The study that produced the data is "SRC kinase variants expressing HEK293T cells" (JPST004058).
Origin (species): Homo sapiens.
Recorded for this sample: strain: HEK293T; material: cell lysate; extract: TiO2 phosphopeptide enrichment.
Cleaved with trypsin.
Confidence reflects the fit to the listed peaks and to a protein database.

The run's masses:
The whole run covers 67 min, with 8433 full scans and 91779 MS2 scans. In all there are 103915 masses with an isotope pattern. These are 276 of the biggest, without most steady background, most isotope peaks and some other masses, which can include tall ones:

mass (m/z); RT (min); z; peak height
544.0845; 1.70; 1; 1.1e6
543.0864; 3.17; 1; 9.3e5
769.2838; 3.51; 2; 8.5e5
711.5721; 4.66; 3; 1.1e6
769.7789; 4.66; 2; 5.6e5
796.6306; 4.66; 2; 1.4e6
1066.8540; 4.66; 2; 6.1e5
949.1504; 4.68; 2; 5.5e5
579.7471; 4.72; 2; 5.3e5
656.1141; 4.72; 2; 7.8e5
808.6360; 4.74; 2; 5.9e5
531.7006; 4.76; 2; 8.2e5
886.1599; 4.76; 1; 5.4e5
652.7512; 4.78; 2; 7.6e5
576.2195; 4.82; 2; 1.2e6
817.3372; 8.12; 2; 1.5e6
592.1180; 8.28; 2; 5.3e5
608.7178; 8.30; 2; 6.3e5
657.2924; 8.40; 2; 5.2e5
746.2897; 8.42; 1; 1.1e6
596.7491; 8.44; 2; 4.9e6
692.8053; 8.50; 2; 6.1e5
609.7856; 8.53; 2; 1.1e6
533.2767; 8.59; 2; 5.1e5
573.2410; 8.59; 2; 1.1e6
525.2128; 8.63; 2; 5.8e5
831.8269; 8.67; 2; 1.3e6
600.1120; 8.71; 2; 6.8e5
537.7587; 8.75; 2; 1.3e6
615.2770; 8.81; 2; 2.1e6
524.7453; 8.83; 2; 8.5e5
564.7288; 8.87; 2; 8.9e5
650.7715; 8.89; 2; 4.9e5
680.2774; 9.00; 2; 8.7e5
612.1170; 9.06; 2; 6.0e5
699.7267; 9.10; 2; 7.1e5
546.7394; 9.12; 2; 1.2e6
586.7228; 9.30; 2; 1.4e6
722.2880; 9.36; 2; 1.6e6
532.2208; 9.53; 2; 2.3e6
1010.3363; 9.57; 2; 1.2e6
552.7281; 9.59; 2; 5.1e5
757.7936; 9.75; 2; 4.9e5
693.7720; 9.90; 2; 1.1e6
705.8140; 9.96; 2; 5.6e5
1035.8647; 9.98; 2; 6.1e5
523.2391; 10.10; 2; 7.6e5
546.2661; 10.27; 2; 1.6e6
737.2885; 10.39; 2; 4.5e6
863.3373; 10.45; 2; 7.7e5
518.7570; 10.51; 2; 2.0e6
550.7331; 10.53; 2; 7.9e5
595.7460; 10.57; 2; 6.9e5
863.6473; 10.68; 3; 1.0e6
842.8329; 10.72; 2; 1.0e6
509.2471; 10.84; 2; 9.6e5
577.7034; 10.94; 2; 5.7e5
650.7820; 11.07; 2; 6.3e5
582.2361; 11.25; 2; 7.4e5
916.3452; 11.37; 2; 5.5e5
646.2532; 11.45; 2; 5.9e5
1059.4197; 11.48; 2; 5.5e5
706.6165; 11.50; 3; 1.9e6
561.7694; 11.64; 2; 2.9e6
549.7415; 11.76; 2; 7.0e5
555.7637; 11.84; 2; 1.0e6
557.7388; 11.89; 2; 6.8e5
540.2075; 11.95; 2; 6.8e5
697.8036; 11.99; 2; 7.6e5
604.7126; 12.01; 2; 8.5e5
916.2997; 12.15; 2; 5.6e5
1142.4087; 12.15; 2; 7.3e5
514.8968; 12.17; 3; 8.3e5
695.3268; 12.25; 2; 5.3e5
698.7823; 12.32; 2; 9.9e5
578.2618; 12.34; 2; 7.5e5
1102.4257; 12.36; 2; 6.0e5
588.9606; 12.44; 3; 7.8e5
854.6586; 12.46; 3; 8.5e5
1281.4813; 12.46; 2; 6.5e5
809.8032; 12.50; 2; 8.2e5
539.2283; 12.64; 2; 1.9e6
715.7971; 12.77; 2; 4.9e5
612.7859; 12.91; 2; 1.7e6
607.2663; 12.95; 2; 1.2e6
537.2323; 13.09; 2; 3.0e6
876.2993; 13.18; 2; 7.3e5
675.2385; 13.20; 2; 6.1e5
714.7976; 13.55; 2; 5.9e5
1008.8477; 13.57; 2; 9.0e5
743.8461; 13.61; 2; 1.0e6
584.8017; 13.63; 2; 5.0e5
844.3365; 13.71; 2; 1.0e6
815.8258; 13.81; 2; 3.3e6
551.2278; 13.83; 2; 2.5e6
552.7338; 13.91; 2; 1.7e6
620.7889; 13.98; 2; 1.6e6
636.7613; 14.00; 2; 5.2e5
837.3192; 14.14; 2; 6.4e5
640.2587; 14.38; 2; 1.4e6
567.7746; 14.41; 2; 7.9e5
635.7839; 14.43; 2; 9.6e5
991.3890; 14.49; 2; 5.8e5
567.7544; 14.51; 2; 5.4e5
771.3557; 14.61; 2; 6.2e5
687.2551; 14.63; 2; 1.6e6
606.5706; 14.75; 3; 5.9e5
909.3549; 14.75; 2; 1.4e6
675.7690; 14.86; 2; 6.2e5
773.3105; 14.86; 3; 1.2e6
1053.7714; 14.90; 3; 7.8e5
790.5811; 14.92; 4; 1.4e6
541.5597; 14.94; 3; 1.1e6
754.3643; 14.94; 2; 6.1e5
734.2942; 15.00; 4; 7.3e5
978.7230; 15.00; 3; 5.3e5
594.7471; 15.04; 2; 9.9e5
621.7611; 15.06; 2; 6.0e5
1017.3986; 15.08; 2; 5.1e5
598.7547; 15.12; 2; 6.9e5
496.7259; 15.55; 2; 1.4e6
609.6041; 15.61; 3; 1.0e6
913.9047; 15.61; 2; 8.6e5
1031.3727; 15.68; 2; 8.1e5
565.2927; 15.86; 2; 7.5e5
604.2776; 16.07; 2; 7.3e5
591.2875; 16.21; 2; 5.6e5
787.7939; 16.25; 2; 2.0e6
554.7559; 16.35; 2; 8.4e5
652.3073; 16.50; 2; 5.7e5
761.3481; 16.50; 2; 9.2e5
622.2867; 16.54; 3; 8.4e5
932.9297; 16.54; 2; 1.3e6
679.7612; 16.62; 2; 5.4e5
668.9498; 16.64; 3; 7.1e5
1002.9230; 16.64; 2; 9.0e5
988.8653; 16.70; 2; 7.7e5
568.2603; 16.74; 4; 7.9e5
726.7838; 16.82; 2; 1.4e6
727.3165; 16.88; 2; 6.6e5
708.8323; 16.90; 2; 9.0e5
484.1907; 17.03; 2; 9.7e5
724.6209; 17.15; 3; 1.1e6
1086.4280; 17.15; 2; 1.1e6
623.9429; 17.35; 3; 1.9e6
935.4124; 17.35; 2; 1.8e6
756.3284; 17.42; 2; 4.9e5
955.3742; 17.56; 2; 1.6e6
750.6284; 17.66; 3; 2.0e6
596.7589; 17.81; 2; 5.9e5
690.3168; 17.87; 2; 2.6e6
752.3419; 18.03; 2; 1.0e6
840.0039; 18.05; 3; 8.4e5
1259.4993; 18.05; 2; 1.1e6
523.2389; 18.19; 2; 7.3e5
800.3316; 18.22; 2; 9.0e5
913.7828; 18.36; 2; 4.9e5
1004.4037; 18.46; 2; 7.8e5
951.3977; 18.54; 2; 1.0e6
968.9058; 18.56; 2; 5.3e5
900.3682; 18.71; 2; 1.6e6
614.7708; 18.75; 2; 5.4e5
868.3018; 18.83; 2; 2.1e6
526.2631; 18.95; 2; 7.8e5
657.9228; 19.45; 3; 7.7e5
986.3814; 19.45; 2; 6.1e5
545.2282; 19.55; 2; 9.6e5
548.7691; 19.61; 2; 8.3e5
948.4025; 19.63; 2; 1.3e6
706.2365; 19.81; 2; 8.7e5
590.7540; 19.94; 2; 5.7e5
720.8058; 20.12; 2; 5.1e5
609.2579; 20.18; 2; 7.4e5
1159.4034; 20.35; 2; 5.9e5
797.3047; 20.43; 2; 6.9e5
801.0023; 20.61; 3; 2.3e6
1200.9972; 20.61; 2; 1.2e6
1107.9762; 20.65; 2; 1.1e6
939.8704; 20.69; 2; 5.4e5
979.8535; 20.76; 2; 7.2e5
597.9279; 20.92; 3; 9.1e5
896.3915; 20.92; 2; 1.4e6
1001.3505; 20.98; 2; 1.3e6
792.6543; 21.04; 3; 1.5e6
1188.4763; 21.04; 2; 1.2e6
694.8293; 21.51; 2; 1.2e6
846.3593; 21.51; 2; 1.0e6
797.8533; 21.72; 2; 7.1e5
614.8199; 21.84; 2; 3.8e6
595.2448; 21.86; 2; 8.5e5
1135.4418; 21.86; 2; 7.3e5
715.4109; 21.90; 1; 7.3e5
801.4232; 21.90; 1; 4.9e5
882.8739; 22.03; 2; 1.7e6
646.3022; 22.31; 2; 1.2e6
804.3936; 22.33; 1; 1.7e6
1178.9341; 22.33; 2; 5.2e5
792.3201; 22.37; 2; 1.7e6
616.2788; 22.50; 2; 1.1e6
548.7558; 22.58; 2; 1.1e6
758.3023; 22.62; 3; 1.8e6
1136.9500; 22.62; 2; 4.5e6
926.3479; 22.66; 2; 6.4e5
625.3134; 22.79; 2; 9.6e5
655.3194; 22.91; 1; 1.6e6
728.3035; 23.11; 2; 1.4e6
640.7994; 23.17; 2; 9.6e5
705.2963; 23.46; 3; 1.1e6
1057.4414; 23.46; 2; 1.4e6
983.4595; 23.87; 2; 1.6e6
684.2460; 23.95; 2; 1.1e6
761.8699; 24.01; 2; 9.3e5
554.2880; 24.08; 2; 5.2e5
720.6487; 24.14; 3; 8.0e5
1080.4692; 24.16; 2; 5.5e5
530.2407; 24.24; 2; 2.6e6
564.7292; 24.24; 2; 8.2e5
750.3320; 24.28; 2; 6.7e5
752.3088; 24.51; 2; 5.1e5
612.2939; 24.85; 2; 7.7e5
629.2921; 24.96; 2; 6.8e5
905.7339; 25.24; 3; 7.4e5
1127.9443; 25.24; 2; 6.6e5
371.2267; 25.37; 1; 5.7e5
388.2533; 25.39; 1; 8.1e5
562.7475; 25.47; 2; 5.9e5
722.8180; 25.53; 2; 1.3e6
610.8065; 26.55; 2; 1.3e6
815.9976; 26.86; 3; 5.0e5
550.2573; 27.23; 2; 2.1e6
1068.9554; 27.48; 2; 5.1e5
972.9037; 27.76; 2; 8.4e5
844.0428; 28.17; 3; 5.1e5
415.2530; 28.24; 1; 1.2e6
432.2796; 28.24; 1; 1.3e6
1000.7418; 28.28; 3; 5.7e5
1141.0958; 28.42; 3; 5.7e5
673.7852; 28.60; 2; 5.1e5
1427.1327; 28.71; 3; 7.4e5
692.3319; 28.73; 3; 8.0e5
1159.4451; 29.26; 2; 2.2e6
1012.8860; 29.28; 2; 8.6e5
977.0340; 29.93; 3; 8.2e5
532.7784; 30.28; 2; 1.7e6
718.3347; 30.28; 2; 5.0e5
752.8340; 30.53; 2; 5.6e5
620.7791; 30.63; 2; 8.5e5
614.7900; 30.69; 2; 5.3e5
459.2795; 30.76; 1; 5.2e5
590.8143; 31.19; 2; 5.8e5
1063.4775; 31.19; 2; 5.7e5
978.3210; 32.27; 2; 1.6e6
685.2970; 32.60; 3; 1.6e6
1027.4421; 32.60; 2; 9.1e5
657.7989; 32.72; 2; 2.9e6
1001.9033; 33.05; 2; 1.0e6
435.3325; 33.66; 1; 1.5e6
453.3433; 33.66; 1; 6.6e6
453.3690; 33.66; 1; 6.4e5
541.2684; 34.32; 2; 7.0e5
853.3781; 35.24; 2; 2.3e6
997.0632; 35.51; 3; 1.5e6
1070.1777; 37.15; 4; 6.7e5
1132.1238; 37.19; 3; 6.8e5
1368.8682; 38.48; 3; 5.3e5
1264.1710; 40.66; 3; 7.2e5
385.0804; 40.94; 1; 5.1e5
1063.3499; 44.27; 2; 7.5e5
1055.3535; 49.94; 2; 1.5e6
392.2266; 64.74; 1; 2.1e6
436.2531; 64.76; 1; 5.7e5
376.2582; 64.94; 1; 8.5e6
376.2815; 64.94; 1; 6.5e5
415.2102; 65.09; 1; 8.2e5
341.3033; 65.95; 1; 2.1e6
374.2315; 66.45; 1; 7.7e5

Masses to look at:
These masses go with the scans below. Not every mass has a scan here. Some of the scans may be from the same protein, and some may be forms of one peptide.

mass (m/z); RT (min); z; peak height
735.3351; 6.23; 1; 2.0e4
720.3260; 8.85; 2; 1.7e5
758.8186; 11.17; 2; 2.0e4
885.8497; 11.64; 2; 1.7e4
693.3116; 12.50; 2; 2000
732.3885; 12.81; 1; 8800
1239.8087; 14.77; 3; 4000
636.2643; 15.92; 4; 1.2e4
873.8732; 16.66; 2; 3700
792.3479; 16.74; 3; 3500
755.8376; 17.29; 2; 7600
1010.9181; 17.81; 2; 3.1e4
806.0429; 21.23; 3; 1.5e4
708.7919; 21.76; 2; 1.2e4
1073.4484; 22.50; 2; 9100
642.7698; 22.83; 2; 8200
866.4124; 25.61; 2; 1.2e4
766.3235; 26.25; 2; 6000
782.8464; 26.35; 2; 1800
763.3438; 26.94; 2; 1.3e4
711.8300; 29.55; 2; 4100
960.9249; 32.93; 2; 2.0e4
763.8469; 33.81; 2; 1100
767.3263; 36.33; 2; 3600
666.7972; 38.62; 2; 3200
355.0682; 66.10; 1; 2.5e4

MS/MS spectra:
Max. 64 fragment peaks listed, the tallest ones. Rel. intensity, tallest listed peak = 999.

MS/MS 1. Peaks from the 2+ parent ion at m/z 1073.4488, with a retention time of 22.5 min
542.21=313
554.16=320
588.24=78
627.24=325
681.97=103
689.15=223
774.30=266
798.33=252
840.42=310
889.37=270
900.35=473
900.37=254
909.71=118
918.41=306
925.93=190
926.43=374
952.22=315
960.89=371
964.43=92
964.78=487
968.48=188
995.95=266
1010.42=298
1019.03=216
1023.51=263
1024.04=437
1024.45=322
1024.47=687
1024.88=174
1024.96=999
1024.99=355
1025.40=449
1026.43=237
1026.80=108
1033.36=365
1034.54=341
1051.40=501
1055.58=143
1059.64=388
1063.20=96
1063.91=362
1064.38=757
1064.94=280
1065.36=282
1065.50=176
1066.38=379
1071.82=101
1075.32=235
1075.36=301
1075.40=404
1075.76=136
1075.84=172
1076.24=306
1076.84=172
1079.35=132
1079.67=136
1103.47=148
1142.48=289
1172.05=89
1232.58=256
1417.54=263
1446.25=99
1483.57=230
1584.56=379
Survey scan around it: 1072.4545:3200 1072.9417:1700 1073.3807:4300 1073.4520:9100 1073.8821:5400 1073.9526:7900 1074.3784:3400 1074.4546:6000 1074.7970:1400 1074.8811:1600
Shortlist:
- AGS[+79.9663]SGNSC[+57.0215]ITYQPSVSGEHK (0.60)
- AGSS[+79.9663]GNSC[+57.0215]ITYQPSVSGEHK (0.20)
- AGSSGNS[+79.9663]C[+57.0215]ITYQPSVSGEHK (0.05)
Source protein: Phosphatidylinositol 4-phosphate 5-kinase type-1 alpha (PIP5K1A, Q99755)
Peak identities for the first candidate:
1024.96,prec-H3PO4++ M+1
1024.47,prec-H3PO4++
926.43,y17++ M+1
554.16,b6
840.42,y8
1064.94,prec-NH3++
1232.58,y11
925.93,y17++
968.48,y9

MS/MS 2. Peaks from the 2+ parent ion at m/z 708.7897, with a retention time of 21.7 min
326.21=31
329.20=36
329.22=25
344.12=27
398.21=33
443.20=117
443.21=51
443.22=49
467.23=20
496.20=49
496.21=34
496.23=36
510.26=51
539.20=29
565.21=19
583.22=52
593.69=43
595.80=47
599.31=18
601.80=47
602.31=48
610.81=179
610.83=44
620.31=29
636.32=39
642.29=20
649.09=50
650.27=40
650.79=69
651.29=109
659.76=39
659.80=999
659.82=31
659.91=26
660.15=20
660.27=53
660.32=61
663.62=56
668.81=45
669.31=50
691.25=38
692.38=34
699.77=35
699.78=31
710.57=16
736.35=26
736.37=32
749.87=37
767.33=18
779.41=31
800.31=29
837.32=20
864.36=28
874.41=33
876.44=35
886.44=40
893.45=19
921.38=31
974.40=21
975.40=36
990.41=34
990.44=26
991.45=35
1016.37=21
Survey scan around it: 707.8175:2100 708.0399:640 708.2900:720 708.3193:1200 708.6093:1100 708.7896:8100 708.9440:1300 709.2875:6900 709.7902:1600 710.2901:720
Shortlist:
- RGNDPLTS[+79.9663]S[+79.9663]PGR (0.50)
- RGNDPLT[+79.9663]SS[+79.9663]PGR (0.40)
Source protein: DNA replication licensing factor MCM2 (MCM2, P49736)
Peak identities for the first candidate:
659.80,prec-H3PO4++
443.20,b4
496.20,y4
636.32,b6-NH3
329.20,y3
990.41,b9-H3PO4
398.21,y4-H3PO4
736.37,b7-H2O
699.78,prec-H2O++
921.38,b8
565.21,y5-H3PO4

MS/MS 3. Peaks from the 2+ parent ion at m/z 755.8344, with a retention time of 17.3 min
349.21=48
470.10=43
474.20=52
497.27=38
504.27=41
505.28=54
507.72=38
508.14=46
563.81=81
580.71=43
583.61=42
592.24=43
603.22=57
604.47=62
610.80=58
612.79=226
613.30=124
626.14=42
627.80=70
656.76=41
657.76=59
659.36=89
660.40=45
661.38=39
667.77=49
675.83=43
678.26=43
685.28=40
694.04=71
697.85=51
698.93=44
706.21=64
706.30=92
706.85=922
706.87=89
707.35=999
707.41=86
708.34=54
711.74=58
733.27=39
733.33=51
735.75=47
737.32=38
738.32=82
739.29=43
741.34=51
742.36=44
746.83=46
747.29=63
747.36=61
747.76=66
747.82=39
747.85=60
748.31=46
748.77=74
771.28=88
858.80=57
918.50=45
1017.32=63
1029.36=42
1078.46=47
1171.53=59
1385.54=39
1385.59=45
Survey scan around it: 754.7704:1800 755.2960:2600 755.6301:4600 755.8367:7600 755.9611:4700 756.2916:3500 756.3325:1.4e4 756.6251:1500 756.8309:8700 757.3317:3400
Shortlist:
- GNDPLTSS[+79.9663]PGRSSR (0.45)
- GNDPLTS[+79.9663]SPGRSSR (0.15)
- GNDPLT[+79.9663]SSPGRSSR (0.15)
- GNDPLTSSPGRS[+79.9663]SR (0.05)
- something unlisted (0.20)
Source protein: DNA replication licensing factor MCM2 (MCM2, P49736)
Peak identities for the first candidate:
707.35,prec-H3PO4++ M+1
706.85,prec-H3PO4++
612.79,y11++
659.36,y6
563.81,y11-H3PO4++
505.28,y4
746.83,prec-H2O++
507.72,y9++

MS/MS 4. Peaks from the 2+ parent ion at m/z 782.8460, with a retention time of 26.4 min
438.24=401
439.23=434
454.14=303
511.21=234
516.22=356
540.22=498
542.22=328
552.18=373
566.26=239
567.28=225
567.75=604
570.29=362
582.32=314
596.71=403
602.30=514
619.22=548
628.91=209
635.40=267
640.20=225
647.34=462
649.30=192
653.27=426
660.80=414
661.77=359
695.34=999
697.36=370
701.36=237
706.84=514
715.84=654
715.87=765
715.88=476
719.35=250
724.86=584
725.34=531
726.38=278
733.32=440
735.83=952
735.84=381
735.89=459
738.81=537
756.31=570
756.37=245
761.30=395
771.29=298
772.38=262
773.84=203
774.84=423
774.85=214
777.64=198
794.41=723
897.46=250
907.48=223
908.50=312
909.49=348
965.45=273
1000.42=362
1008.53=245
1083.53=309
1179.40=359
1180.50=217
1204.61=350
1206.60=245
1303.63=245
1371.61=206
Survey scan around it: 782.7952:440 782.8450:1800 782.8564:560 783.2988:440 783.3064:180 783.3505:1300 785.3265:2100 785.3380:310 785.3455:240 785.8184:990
Shortlist:
- ASSS[+79.9663]SGTIVQEAYGK (0.35)
- ASSSS[+79.9663]GTIVQEAYGK (0.20)
- ASS[+79.9663]SSGTIVQEAYGK (0.20)
- AS[+79.9663]SSSGTIVQEAYGK (0.10)
Source protein: Nesprin-2 (SYNE2, Q8WXH0)
Peak identities for the first candidate:
695.34,y6
794.41,y7
738.81,y14-NH3++
438.24,y4
771.29,b8
772.38,b9-H3PO4
1008.53,y9
567.28,y5
640.20,b7-H2O
907.48,y8
1180.50,b12-H2O
773.84,prec-H2O++

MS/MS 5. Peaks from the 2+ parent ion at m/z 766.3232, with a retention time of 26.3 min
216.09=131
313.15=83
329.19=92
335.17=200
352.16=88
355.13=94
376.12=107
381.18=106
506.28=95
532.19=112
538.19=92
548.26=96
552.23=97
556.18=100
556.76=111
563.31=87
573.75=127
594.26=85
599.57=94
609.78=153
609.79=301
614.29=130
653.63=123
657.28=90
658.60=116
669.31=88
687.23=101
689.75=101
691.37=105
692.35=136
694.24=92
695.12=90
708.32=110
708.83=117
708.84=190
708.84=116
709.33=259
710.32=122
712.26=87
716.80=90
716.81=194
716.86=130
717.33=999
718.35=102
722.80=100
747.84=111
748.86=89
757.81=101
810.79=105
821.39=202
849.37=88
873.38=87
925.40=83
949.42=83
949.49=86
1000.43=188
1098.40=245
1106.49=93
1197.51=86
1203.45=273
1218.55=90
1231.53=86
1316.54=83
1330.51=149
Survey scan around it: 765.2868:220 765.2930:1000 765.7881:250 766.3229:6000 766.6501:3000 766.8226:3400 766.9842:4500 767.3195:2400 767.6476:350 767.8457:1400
Shortlist:
- SQLS[+79.9663]SEEEGAVMGK (0.55)
- SQLSS[+79.9663]EEEGAVMGK (0.45)
Source protein: Centrosomal protein of 162 kDa (CEP162, Q5TB80)
Peak identities for the first candidate:
717.33,prec-H3PO4++
609.79,y12-H3PO4++
1203.45,y11
1098.40,b10
335.17,y3
1000.43,b10-H3PO4
216.09,b2
614.29,b6-H3PO4
757.81,prec-NH3++
722.80,y13++
694.24,b6-H2O
1218.55,y12-H3PO4
712.26,b6
1316.54,y12
949.42,y9

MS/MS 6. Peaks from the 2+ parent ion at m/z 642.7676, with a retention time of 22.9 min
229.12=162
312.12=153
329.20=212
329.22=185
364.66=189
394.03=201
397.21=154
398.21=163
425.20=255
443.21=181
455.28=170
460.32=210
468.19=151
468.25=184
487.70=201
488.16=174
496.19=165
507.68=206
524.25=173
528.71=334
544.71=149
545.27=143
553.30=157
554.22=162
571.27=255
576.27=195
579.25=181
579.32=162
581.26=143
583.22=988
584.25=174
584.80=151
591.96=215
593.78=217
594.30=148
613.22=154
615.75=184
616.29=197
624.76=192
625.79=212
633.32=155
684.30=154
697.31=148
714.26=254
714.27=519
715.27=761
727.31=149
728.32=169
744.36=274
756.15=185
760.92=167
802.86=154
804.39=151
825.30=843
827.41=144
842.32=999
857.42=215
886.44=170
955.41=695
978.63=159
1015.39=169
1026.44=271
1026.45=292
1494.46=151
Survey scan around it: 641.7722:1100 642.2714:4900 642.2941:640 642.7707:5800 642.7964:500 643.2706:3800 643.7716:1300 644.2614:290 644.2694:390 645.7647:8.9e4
Shortlist:
- EEALQMSS[+79.9663]PGR (0.99)
Source protein: Putative Polycomb group protein ASXL2 (ASXL2, Q76L83)
Peak identities:
842.32,y7
583.22,y5
825.30,y7-NH3
955.41,y8
714.27,y6
1026.44,y9
571.27,b5
425.20,b4-H2O
593.78,prec-H3PO4++
857.42,y8-H3PO4
329.20,y3
616.29,y6-H3PO4
443.21,b4
496.19,y4
398.21,y4-H3PO4
684.30,b6-H2O
312.12,b3-H2O

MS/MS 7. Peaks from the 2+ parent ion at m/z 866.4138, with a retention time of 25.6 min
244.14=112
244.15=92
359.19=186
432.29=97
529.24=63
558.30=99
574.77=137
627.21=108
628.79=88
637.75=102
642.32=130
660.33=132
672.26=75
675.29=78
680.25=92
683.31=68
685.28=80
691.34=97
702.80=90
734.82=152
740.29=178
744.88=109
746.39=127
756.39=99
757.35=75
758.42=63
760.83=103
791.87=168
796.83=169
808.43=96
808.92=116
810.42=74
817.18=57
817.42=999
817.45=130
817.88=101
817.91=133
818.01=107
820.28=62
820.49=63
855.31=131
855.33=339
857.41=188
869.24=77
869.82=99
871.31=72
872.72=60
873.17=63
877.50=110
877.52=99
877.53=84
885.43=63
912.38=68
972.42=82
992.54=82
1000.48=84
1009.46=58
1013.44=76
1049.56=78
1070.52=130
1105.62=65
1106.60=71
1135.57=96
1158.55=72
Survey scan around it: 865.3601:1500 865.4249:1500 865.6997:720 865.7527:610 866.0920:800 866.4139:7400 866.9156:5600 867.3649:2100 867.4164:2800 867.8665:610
Shortlist:
- RSS[+79.9663]SELN[+0.9840]GVSTTSVVK (0.75)
- something unlisted (0.25)
Source protein: Endophilin-A3 (SH3GL3, Q99963), if the peptide is right
Peak identities:
817.42,prec-H3PO4++
855.33,b7
857.41,prec-H2O++
740.29,b6
734.82,b14-H2O++
642.32,b6-H3PO4
244.14,b2
877.50,y9
627.21,b5
432.29,y4
1000.48,b10-H3PO4
992.54,y10
685.28,b13-H2O++
757.35,b7-H3PO4
1105.62,y11
529.24,b5-H3PO4
820.49,y8

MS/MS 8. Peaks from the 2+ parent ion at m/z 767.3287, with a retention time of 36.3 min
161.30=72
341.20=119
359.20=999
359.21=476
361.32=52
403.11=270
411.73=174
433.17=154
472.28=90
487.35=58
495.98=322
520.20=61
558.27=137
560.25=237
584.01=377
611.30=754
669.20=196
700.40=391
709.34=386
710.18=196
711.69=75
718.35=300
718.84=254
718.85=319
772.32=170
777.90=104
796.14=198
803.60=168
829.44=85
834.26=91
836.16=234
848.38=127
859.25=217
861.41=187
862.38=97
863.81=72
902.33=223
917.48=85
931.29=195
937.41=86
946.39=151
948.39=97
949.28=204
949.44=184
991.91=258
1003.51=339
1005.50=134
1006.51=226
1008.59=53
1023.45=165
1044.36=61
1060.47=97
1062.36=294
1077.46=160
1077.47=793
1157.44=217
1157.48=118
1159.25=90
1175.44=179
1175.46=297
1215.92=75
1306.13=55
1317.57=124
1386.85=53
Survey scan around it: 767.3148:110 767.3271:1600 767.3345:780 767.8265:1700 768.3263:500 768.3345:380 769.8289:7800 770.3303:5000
Shortlist:
- SES[+79.9663]FSSEDLIPSR (0.50)
- S[+79.9663]ESFSSEDLIPSR (0.40)
Source protein: Protein Daple (CCDC88C, Q9P219)
Peak identities for the first candidate:
359.20,y3
1077.47,b10-H3PO4
700.40,y6
1003.51,y9
718.85,prec-H3PO4++ M+1
718.35,prec-H3PO4++
1175.46,b10
1062.36,b9
1157.44,b10-H2O
949.28,b8
931.29,b8-H2O
433.17,b4-H3PO4
1317.57,y11
341.20,y3-H2O
834.26,b7
472.28,y4
829.44,y7
520.20,b5-H3PO4
1044.36,b9-H2O

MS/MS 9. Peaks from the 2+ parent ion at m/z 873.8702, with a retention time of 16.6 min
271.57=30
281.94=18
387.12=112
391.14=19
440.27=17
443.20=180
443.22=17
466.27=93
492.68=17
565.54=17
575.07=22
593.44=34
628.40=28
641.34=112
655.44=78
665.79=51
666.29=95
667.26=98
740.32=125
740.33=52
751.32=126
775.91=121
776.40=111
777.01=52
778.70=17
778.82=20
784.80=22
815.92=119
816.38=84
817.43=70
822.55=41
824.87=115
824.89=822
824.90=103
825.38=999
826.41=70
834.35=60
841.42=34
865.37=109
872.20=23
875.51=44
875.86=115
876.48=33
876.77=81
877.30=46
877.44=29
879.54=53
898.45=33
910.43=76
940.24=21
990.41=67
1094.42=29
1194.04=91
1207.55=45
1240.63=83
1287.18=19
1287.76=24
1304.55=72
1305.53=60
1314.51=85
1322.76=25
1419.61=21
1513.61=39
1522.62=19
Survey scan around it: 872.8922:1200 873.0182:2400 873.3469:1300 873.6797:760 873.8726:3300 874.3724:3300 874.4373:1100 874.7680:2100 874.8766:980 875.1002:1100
Shortlist:
- RGNDPLTSS[+79.9663]PGRS[+79.9663]SR (0.35)
- RGNDPLTSS[+79.9663]PGRSS[+79.9663]R (0.35)
- RGNDPLT[+79.9663]SSPGRS[+79.9663]SR (0.05)
- RGNDPLT[+79.9663]SSPGRSS[+79.9663]R (0.05)
- something unlisted (0.20)
Source protein: DNA replication licensing factor MCM2 (MCM2, P49736)
Peak identities for the first candidate:
825.38,prec-H3PO4++ M+1
824.89,prec-H3PO4++
443.20,b4
641.34,y6-H3PO4
865.37,prec-NH3++
910.43,b9-H3PO4
1304.55,y11
990.41,b9-H2O
841.42,b8
1094.42,y9

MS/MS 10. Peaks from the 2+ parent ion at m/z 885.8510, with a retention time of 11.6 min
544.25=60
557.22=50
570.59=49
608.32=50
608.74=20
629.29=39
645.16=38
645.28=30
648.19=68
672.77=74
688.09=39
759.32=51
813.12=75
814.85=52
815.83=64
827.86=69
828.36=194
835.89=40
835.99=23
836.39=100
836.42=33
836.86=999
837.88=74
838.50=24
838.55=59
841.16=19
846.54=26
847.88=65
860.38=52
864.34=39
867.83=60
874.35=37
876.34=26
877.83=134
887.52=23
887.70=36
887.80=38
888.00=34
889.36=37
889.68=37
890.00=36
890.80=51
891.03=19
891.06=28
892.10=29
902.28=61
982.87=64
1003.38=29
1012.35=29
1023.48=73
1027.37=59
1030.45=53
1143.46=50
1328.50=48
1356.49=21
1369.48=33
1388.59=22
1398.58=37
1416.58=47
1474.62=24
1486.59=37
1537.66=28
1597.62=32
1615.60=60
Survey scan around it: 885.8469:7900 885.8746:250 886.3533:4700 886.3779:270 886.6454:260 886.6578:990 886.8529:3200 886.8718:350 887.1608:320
Shortlist:
- REEQTDTS[+79.9663]DGESVTH (0.55)
- something unlisted (0.45)
Source protein: Guanine nucleotide-binding protein-like 1 (GNL1, P36915), if the peptide is right
Peak identities:
836.86,prec-H3PO4++
1615.60,b14
1027.37,b8
860.38,b7
759.32,b6
1416.58,b13-H3PO4
629.29,y6
1597.62,b14-H2O
1012.35,y9
1356.49,y12

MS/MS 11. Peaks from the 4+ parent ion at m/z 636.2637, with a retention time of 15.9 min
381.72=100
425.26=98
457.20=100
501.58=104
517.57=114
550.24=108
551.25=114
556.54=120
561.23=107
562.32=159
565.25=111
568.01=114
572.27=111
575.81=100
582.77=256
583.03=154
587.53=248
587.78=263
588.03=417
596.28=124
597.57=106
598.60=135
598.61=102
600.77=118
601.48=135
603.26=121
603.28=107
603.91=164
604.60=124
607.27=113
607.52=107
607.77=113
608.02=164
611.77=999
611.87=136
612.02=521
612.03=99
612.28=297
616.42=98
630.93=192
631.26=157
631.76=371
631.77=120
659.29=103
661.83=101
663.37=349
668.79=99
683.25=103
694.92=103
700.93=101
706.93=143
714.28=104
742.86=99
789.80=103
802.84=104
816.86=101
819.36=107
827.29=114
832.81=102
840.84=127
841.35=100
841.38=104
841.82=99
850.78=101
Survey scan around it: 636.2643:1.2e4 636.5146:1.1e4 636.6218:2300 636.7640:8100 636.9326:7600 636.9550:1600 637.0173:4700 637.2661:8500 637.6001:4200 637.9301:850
Shortlist:
- ERREEQT[+79.9663]DTSDGES[+79.9663]VTHHIR (0.25)
- ERREEQTDT[+79.9663]SDGES[+79.9663]VTHHIR (0.25)
- ERREEQTDTS[+79.9663]DGES[+79.9663]VTHHIR (0.20)
- ERREEQT[+79.9663]DTS[+79.9663]DGESVTHHIR (0.10)
- something unlisted (0.20)
Source protein: Guanine nucleotide-binding protein-like 1 (GNL1, P36915), if the peptide is right
Peak identities for the first candidate:
611.77,prec-H3PO4++++
612.02,prec-H3PO4++++ M+1
631.76,prec-H2O++++
663.37,y5
562.32,y4
607.77,b10-H3PO4++
714.28,b11++
659.29,y11++
700.93,y17+++
381.72,y6++
612.03,prec-H3PO4++++ M+1
841.82,b14-H3PO4++
425.26,y3

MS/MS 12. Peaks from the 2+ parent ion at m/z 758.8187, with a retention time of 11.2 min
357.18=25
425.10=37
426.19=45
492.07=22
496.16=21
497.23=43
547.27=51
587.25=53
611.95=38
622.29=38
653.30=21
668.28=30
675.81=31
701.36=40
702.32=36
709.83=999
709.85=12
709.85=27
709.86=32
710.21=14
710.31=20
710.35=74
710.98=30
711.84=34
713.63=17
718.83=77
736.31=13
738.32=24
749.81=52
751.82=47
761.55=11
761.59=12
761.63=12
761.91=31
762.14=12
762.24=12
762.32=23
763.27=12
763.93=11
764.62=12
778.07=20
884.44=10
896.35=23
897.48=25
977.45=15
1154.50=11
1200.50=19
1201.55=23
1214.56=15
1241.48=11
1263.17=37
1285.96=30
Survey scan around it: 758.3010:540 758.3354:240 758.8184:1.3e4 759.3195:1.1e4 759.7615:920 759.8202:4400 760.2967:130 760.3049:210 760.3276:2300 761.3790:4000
Shortlist:
- S[+79.9663]QEVTRDEESTR (0.90)
Source protein: BAG family molecular chaperone regulator 1 (BAG1, Q99933)
Peak identities:
709.83,prec-H3PO4++
749.81,prec-H2O++
426.19,b4-H3PO4
497.23,y8++
425.10,b3
896.35,b7
736.31,y6
1241.48,b10

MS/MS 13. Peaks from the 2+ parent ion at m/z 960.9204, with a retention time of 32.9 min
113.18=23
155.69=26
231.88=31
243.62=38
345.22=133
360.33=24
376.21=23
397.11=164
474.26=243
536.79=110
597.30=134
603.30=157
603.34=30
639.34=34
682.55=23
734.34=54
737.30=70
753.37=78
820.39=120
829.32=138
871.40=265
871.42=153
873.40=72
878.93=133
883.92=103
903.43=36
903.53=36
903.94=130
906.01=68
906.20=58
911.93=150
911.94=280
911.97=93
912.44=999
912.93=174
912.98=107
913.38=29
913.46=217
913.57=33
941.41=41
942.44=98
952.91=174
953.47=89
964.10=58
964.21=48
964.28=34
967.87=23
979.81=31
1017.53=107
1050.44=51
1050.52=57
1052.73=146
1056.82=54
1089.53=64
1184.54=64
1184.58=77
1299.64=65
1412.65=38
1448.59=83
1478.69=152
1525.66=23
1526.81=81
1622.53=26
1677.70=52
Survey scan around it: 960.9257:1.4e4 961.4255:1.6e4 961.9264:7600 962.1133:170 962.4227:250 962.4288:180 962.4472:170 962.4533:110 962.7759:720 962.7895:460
Shortlist:
- S[+79.9663]VELDLNQAHMEETPK (0.99)
Source protein: Maternal embryonic leucine zipper kinase (MELK, Q14680)
Peak identities:
911.94,prec-H3PO4++
871.40,y7
474.26,y4
603.30,y5
345.22,y3
942.44,y8
753.37,b7-H3PO4
737.30,b6
1089.53,b10-H3PO4
1184.54,y10
734.34,y6
1677.70,b14
1050.44,b9
1412.65,y12
639.34,b6-H3PO4

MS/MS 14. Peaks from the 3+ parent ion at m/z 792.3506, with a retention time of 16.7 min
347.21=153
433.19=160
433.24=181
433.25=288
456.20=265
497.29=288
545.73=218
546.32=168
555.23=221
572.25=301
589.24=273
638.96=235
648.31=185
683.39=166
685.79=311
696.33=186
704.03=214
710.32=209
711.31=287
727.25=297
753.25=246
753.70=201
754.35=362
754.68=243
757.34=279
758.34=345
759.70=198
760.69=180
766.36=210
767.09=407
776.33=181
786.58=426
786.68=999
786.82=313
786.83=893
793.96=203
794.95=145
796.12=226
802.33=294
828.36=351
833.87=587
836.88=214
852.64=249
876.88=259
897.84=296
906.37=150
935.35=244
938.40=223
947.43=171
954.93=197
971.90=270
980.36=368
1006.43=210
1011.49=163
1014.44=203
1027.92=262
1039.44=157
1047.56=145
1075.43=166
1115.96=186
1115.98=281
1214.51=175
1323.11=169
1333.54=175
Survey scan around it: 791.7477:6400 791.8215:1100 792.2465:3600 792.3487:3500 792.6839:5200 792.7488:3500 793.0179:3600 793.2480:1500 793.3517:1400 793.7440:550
Shortlist:
- DSHEQLNNTSSSS[+79.9663]PQHLSAQK (0.55)
- DSHEQLNNTSSS[+79.9663]SPQHLSAQK (0.15)
- DSHEQLNNTSS[+79.9663]SSPQHLSAQK (0.10)
- DSHEQLNNTS[+79.9663]SSSPQHLSAQK (0.05)
Source protein: Potassium voltage-gated channel subfamily B member 2 (KCNB2, Q92953)
Peak identities for the first candidate:
786.68,prec-NH3+++
971.90,b17++
938.40,b8
555.23,b10-NH3++
433.24,y4
546.32,y5
1039.44,b9

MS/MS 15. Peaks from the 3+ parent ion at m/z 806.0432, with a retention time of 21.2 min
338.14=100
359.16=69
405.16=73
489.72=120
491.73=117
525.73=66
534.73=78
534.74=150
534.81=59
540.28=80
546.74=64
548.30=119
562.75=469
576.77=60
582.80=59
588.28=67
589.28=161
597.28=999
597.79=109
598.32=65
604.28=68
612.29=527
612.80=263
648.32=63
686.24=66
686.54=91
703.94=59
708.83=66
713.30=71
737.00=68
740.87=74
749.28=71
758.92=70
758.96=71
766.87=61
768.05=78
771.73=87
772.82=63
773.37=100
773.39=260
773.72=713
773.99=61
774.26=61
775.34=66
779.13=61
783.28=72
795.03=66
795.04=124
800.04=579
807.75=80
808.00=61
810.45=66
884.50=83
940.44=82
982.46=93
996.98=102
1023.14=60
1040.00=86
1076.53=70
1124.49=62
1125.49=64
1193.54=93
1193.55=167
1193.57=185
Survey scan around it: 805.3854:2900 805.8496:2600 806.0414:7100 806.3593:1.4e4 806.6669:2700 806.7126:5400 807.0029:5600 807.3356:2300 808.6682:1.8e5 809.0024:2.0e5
Shortlist:
- EHASIDAQSGAGVPNPSTSAS[+79.9663]PKK (0.35)
- EHASIDAQSGAGVPNPSTS[+79.9663]ASPKK (0.10)
- EHASIDAQSGAGVPNPS[+79.9663]TSASPKK (0.05)
- something unlisted (0.50)
Source protein: NAD-dependent protein deacetylase sirtuin-2 (SIRT2, Q8IXJ6), if the peptide is right
Peak identities for the first candidate:
597.28,y11++
800.04,prec-H2O+++
612.29,b13++
562.75,b12++
773.39,prec-H3PO4+++
1193.55,y11
489.72,b10-H2O++
548.30,y11-H3PO4++
491.73,y9++
338.14,b3
982.46,y9
1040.00,y21++
588.28,y11-H2O++
525.73,b11-NH3++
708.83,b15-H2O++
1125.49,b12 M+1
1124.49,b12

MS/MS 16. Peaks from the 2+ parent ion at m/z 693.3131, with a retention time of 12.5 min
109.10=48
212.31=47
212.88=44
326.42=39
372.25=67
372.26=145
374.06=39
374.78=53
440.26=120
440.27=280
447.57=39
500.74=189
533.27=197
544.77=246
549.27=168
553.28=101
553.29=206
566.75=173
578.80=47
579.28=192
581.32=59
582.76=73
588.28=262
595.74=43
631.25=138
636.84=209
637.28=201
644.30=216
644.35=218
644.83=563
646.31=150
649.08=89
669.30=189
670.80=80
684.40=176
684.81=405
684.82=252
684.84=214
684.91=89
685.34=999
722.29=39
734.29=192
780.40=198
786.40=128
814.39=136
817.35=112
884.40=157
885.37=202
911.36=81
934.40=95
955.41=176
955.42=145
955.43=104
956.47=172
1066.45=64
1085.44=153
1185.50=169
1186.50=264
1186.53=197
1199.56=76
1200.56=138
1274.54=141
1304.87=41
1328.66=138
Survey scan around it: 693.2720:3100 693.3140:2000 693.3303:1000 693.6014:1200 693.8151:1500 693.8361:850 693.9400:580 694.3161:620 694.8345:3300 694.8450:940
Shortlist: none found

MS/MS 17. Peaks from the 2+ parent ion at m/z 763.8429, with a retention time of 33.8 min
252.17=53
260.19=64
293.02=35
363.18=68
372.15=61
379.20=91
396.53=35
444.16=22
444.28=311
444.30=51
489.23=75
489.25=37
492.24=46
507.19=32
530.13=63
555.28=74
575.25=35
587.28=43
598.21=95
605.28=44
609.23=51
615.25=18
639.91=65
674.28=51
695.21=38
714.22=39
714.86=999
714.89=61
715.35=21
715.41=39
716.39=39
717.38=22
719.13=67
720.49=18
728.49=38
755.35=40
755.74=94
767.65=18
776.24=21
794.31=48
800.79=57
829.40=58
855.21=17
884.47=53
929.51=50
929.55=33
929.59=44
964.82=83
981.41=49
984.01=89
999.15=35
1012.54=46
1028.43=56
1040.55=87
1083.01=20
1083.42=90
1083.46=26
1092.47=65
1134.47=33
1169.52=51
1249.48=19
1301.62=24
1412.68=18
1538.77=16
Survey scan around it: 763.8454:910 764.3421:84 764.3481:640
Shortlist:
- [-17.0265]-QASFT[+79.9663]DVRDPSLK (0.55)
- [-17.0265]-QAS[+79.9663]FTDVRDPSLK (0.35)
Source protein: Intermembrane lipid transfer protein VPS13A (VPS13A, Q96RL7)
Peak identities for the first candidate:
714.86,prec-H3PO4++
444.28,y4
1083.42,b9
260.19,y2
1169.52,b11-H3PO4
929.51,y8
1012.54,y9-H3PO4
715.41,y6
695.21,b6-H2O
1249.48,b11-H2O
615.25,b6-H3PO4

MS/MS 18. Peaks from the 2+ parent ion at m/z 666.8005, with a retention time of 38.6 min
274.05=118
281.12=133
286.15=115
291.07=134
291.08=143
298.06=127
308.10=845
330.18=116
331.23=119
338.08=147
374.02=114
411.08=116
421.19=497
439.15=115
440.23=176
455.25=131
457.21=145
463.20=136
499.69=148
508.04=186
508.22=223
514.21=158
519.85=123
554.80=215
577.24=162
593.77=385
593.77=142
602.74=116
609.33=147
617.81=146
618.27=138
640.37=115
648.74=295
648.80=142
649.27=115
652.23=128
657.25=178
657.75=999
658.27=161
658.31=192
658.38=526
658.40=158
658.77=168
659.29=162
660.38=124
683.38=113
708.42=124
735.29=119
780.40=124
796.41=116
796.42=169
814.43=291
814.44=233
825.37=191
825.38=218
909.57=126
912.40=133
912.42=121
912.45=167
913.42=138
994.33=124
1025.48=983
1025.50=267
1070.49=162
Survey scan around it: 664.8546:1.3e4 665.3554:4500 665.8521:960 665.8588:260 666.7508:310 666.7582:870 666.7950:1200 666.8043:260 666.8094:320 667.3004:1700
Shortlist:
- FC[+57.0215]LSS[+79.9663]PTEALK (0.98)
Source protein: Putative Polycomb group protein ASXL2 (ASXL2, Q76L83)
Peak identities:
1025.48,y9
308.10,b2
658.38,y6
421.19,b3
814.43,y8-H3PO4
508.22,b4
825.37,y7
577.24,b5-H3PO4
617.81,prec-H3PO4++
913.42,y8 M+1
912.40,y8
331.23,y3
640.37,y6-H2O

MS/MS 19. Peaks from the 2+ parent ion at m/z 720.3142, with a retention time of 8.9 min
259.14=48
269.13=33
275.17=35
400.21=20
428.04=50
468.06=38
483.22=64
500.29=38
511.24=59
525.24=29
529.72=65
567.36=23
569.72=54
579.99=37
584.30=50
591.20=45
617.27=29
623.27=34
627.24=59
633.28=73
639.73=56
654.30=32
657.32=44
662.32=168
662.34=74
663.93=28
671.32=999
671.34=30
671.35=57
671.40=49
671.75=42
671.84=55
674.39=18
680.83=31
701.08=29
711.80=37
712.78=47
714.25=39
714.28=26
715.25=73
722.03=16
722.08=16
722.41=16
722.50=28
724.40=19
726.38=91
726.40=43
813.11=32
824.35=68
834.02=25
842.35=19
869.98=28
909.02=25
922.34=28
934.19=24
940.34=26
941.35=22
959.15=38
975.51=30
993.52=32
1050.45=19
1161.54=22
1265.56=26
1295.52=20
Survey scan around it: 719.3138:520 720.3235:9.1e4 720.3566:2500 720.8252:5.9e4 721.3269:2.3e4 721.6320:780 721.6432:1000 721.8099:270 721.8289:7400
Shortlist:
- SSSS[+79.9663]ERPEPQQK (0.50)
- SSS[+79.9663]SERPEPQQK (0.40)
Source protein: SRSF protein kinase 2 (SRPK2, P78362)
Peak identities for the first candidate:
671.32,prec-H3PO4++
726.38,y6
633.28,y10++
483.22,internal EPQQ
584.30,y10-H3PO4++
714.25,b6
500.29,y4
711.80,prec-NH3++
275.17,y2
993.52,y8-H2O
922.34,b8-H2O
940.34,b8
1265.56,y10

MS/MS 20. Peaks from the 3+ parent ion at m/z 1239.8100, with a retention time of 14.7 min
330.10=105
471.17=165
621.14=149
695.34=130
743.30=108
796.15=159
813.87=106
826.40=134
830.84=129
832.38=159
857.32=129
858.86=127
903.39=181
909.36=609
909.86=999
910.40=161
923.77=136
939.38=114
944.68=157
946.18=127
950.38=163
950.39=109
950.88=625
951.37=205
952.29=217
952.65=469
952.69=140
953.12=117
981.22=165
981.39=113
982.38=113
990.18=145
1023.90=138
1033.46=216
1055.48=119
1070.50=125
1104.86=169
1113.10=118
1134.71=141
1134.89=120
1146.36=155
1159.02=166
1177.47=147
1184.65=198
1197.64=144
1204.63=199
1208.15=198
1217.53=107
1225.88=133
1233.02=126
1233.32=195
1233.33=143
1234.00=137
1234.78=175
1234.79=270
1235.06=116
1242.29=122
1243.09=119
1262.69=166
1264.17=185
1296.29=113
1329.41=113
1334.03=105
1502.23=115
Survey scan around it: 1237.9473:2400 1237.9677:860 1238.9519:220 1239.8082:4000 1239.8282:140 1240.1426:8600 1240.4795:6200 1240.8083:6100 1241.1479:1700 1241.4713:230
Shortlist: no reliable match

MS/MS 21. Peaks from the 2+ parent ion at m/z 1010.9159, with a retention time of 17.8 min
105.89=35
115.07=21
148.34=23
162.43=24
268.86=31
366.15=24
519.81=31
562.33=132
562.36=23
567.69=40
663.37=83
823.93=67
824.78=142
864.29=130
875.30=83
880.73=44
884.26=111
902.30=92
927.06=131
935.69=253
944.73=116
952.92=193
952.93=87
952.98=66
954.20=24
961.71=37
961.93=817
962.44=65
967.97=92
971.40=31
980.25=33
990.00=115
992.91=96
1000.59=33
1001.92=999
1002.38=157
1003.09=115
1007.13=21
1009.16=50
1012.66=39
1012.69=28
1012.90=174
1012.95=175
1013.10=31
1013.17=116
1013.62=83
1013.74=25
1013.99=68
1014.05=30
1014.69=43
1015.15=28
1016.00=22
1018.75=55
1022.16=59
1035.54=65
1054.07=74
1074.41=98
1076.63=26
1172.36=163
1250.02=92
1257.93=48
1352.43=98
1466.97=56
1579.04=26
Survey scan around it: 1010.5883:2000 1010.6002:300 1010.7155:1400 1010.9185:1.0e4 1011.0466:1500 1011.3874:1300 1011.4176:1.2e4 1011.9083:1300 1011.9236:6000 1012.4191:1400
Shortlist:
- EEQT[+79.9663]DTSDGESVTHHIR (0.35)
- EEQTDT[+79.9663]SDGESVTHHIR (0.25)
- EEQTDTS[+79.9663]DGESVTHHIR (0.20)
- EEQTDTSDGES[+79.9663]VTHHIR (0.05)
Source protein: Guanine nucleotide-binding protein-like 1 (GNL1, P36915)
Peak identities for the first candidate:
1001.92,prec-H2O++
961.93,prec-H3PO4++
1172.36,b10
562.33,y4
663.37,y5
1035.54,y9

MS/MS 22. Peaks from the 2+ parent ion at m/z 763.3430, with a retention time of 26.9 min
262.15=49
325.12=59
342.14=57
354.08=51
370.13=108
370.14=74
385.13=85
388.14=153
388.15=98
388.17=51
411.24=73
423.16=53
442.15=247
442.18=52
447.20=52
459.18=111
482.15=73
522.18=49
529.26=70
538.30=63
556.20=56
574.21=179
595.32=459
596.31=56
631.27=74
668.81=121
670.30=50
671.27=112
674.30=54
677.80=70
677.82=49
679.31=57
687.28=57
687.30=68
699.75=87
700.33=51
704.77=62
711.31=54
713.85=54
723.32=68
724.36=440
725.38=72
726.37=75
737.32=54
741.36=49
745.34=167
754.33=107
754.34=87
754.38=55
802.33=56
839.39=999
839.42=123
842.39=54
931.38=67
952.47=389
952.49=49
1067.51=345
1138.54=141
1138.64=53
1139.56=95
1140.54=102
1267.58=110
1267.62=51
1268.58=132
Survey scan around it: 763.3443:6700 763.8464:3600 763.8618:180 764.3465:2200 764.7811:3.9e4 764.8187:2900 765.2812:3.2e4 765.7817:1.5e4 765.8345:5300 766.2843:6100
Shortlist:
- NGSEADIDEGLYSR (0.99)
Source protein: Ubiquitin-like modifier-activating enzyme 1 (UBA1, P22314)
Peak identities:
839.39,y7
595.32,y5
724.36,y6
952.47,y8
1067.51,y9
442.15,b5-NH3
574.21,b6
388.14,b4
1138.54,y10
1268.58,y11 M+1
668.81,y12-H2O++
459.18,b5
1267.58,y11
754.34,prec-H2O++
370.14,b4-H2O
677.80,y12++
687.30,b7
931.38,b9
538.30,y4
556.20,b6-H2O
802.33,b8
262.15,y2

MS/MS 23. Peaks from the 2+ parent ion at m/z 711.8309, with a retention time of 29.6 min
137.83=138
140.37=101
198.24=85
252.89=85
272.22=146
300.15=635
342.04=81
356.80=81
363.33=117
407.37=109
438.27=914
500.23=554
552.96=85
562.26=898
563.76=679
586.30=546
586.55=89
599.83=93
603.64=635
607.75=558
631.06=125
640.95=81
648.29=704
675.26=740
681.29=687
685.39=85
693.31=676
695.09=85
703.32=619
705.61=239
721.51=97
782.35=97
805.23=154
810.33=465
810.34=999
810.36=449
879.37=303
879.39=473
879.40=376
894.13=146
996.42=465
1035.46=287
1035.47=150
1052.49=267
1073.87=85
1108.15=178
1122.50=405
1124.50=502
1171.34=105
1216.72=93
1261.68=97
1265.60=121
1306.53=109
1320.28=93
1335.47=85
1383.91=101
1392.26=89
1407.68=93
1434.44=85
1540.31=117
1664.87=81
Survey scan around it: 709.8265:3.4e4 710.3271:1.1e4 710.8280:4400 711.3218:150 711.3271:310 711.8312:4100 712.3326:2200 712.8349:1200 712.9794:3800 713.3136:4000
Shortlist:
- EGLAELY[+79.9663]EYKK (0.85)
- EGLAELYEY[+79.9663]KK (0.05)
Source protein: Cytoskeleton-associated protein 5 (CKAP5, Q14008)
Peak identities for the first candidate:
810.34,y5
438.27,y3
562.26,y8++
300.15,b3
703.32,prec-NH3++
500.23,b5
1035.46,y7-NH3
1052.49,y7

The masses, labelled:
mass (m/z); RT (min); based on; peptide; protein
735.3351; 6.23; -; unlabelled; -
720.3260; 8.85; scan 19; SSSS[+79.9663]ERPEPQQK (site uncertain); SRPK2
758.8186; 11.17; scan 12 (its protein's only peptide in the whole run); S[+79.9663]QEVTRDEESTR; BAG1 (rests on one peptide)
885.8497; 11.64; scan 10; REEQTDTS[+79.9663]DGESVTH (uncertain); GNL1, if the peptide is right
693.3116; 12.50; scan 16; unlabelled; -
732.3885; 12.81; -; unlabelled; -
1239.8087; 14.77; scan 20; unlabelled; -
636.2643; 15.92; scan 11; ERREEQT[+79.9663]DTSDGES[+79.9663]VTHHIR (only a guess); GNL1, if the peptide is right
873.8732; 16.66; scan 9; RGNDPLTSS[+79.9663]PGRS[+79.9663]SR (site uncertain); MCM2
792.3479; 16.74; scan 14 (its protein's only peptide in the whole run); DSHEQLNNTSSSS[+79.9663]PQHLSAQK (site uncertain); KCNB2 (rests on one peptide)
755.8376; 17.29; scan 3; GNDPLTSS[+79.9663]PGRSSR (site uncertain); MCM2
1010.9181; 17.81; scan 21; EEQT[+79.9663]DTSDGESVTHHIR (site uncertain); GNL1
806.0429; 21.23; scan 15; EHASIDAQSGAGVPNPSTSAS[+79.9663]PKK (only a guess); SIRT2, if the peptide is right
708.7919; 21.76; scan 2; RGNDPLTS[+79.9663]S[+79.9663]PGR (site uncertain); MCM2
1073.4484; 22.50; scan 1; AGS[+79.9663]SGNSC[+57.0215]ITYQPSVSGEHK (site uncertain); PIP5K1A
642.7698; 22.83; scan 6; EEALQMSS[+79.9663]PGR; ASXL2
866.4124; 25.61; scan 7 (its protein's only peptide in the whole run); RSS[+79.9663]SELN[+0.9840]GVSTTSVVK (uncertain); SH3GL3, if the peptide is right (rests on one peptide)
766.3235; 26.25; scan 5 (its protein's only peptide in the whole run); SQLS[+79.9663]SEEEGAVMGK (site uncertain); CEP162 (rests on one peptide)
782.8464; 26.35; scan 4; ASSS[+79.9663]SGTIVQEAYGK (site uncertain); SYNE2
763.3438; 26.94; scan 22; NGSEADIDEGLYSR; UBA1
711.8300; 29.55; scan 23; EGLAELY[+79.9663]EYKK (site uncertain); CKAP5
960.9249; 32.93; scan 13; S[+79.9663]VELDLNQAHMEETPK; MELK
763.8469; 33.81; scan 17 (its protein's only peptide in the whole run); [-17.0265]-QASFT[+79.9663]DVRDPSLK (site uncertain); VPS13A (rests on one peptide)
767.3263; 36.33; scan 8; SES[+79.9663]FSSEDLIPSR (site uncertain); CCDC88C
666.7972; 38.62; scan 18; FC[+57.0215]LSS[+79.9663]PTEALK; ASXL2
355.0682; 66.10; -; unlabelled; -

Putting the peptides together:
- Scans 2, 3 and 9: 3 peptides of DNA replication licensing factor MCM2 (MCM2, P49736). These scans cover residues 19-33 of its 904 residues.
- Scans 6 and 18: 2 peptides of Putative Polycomb group protein ASXL2 (ASXL2, Q76L83). These scans cover residues 433-443 and 1150-1160 of its 1435 residues.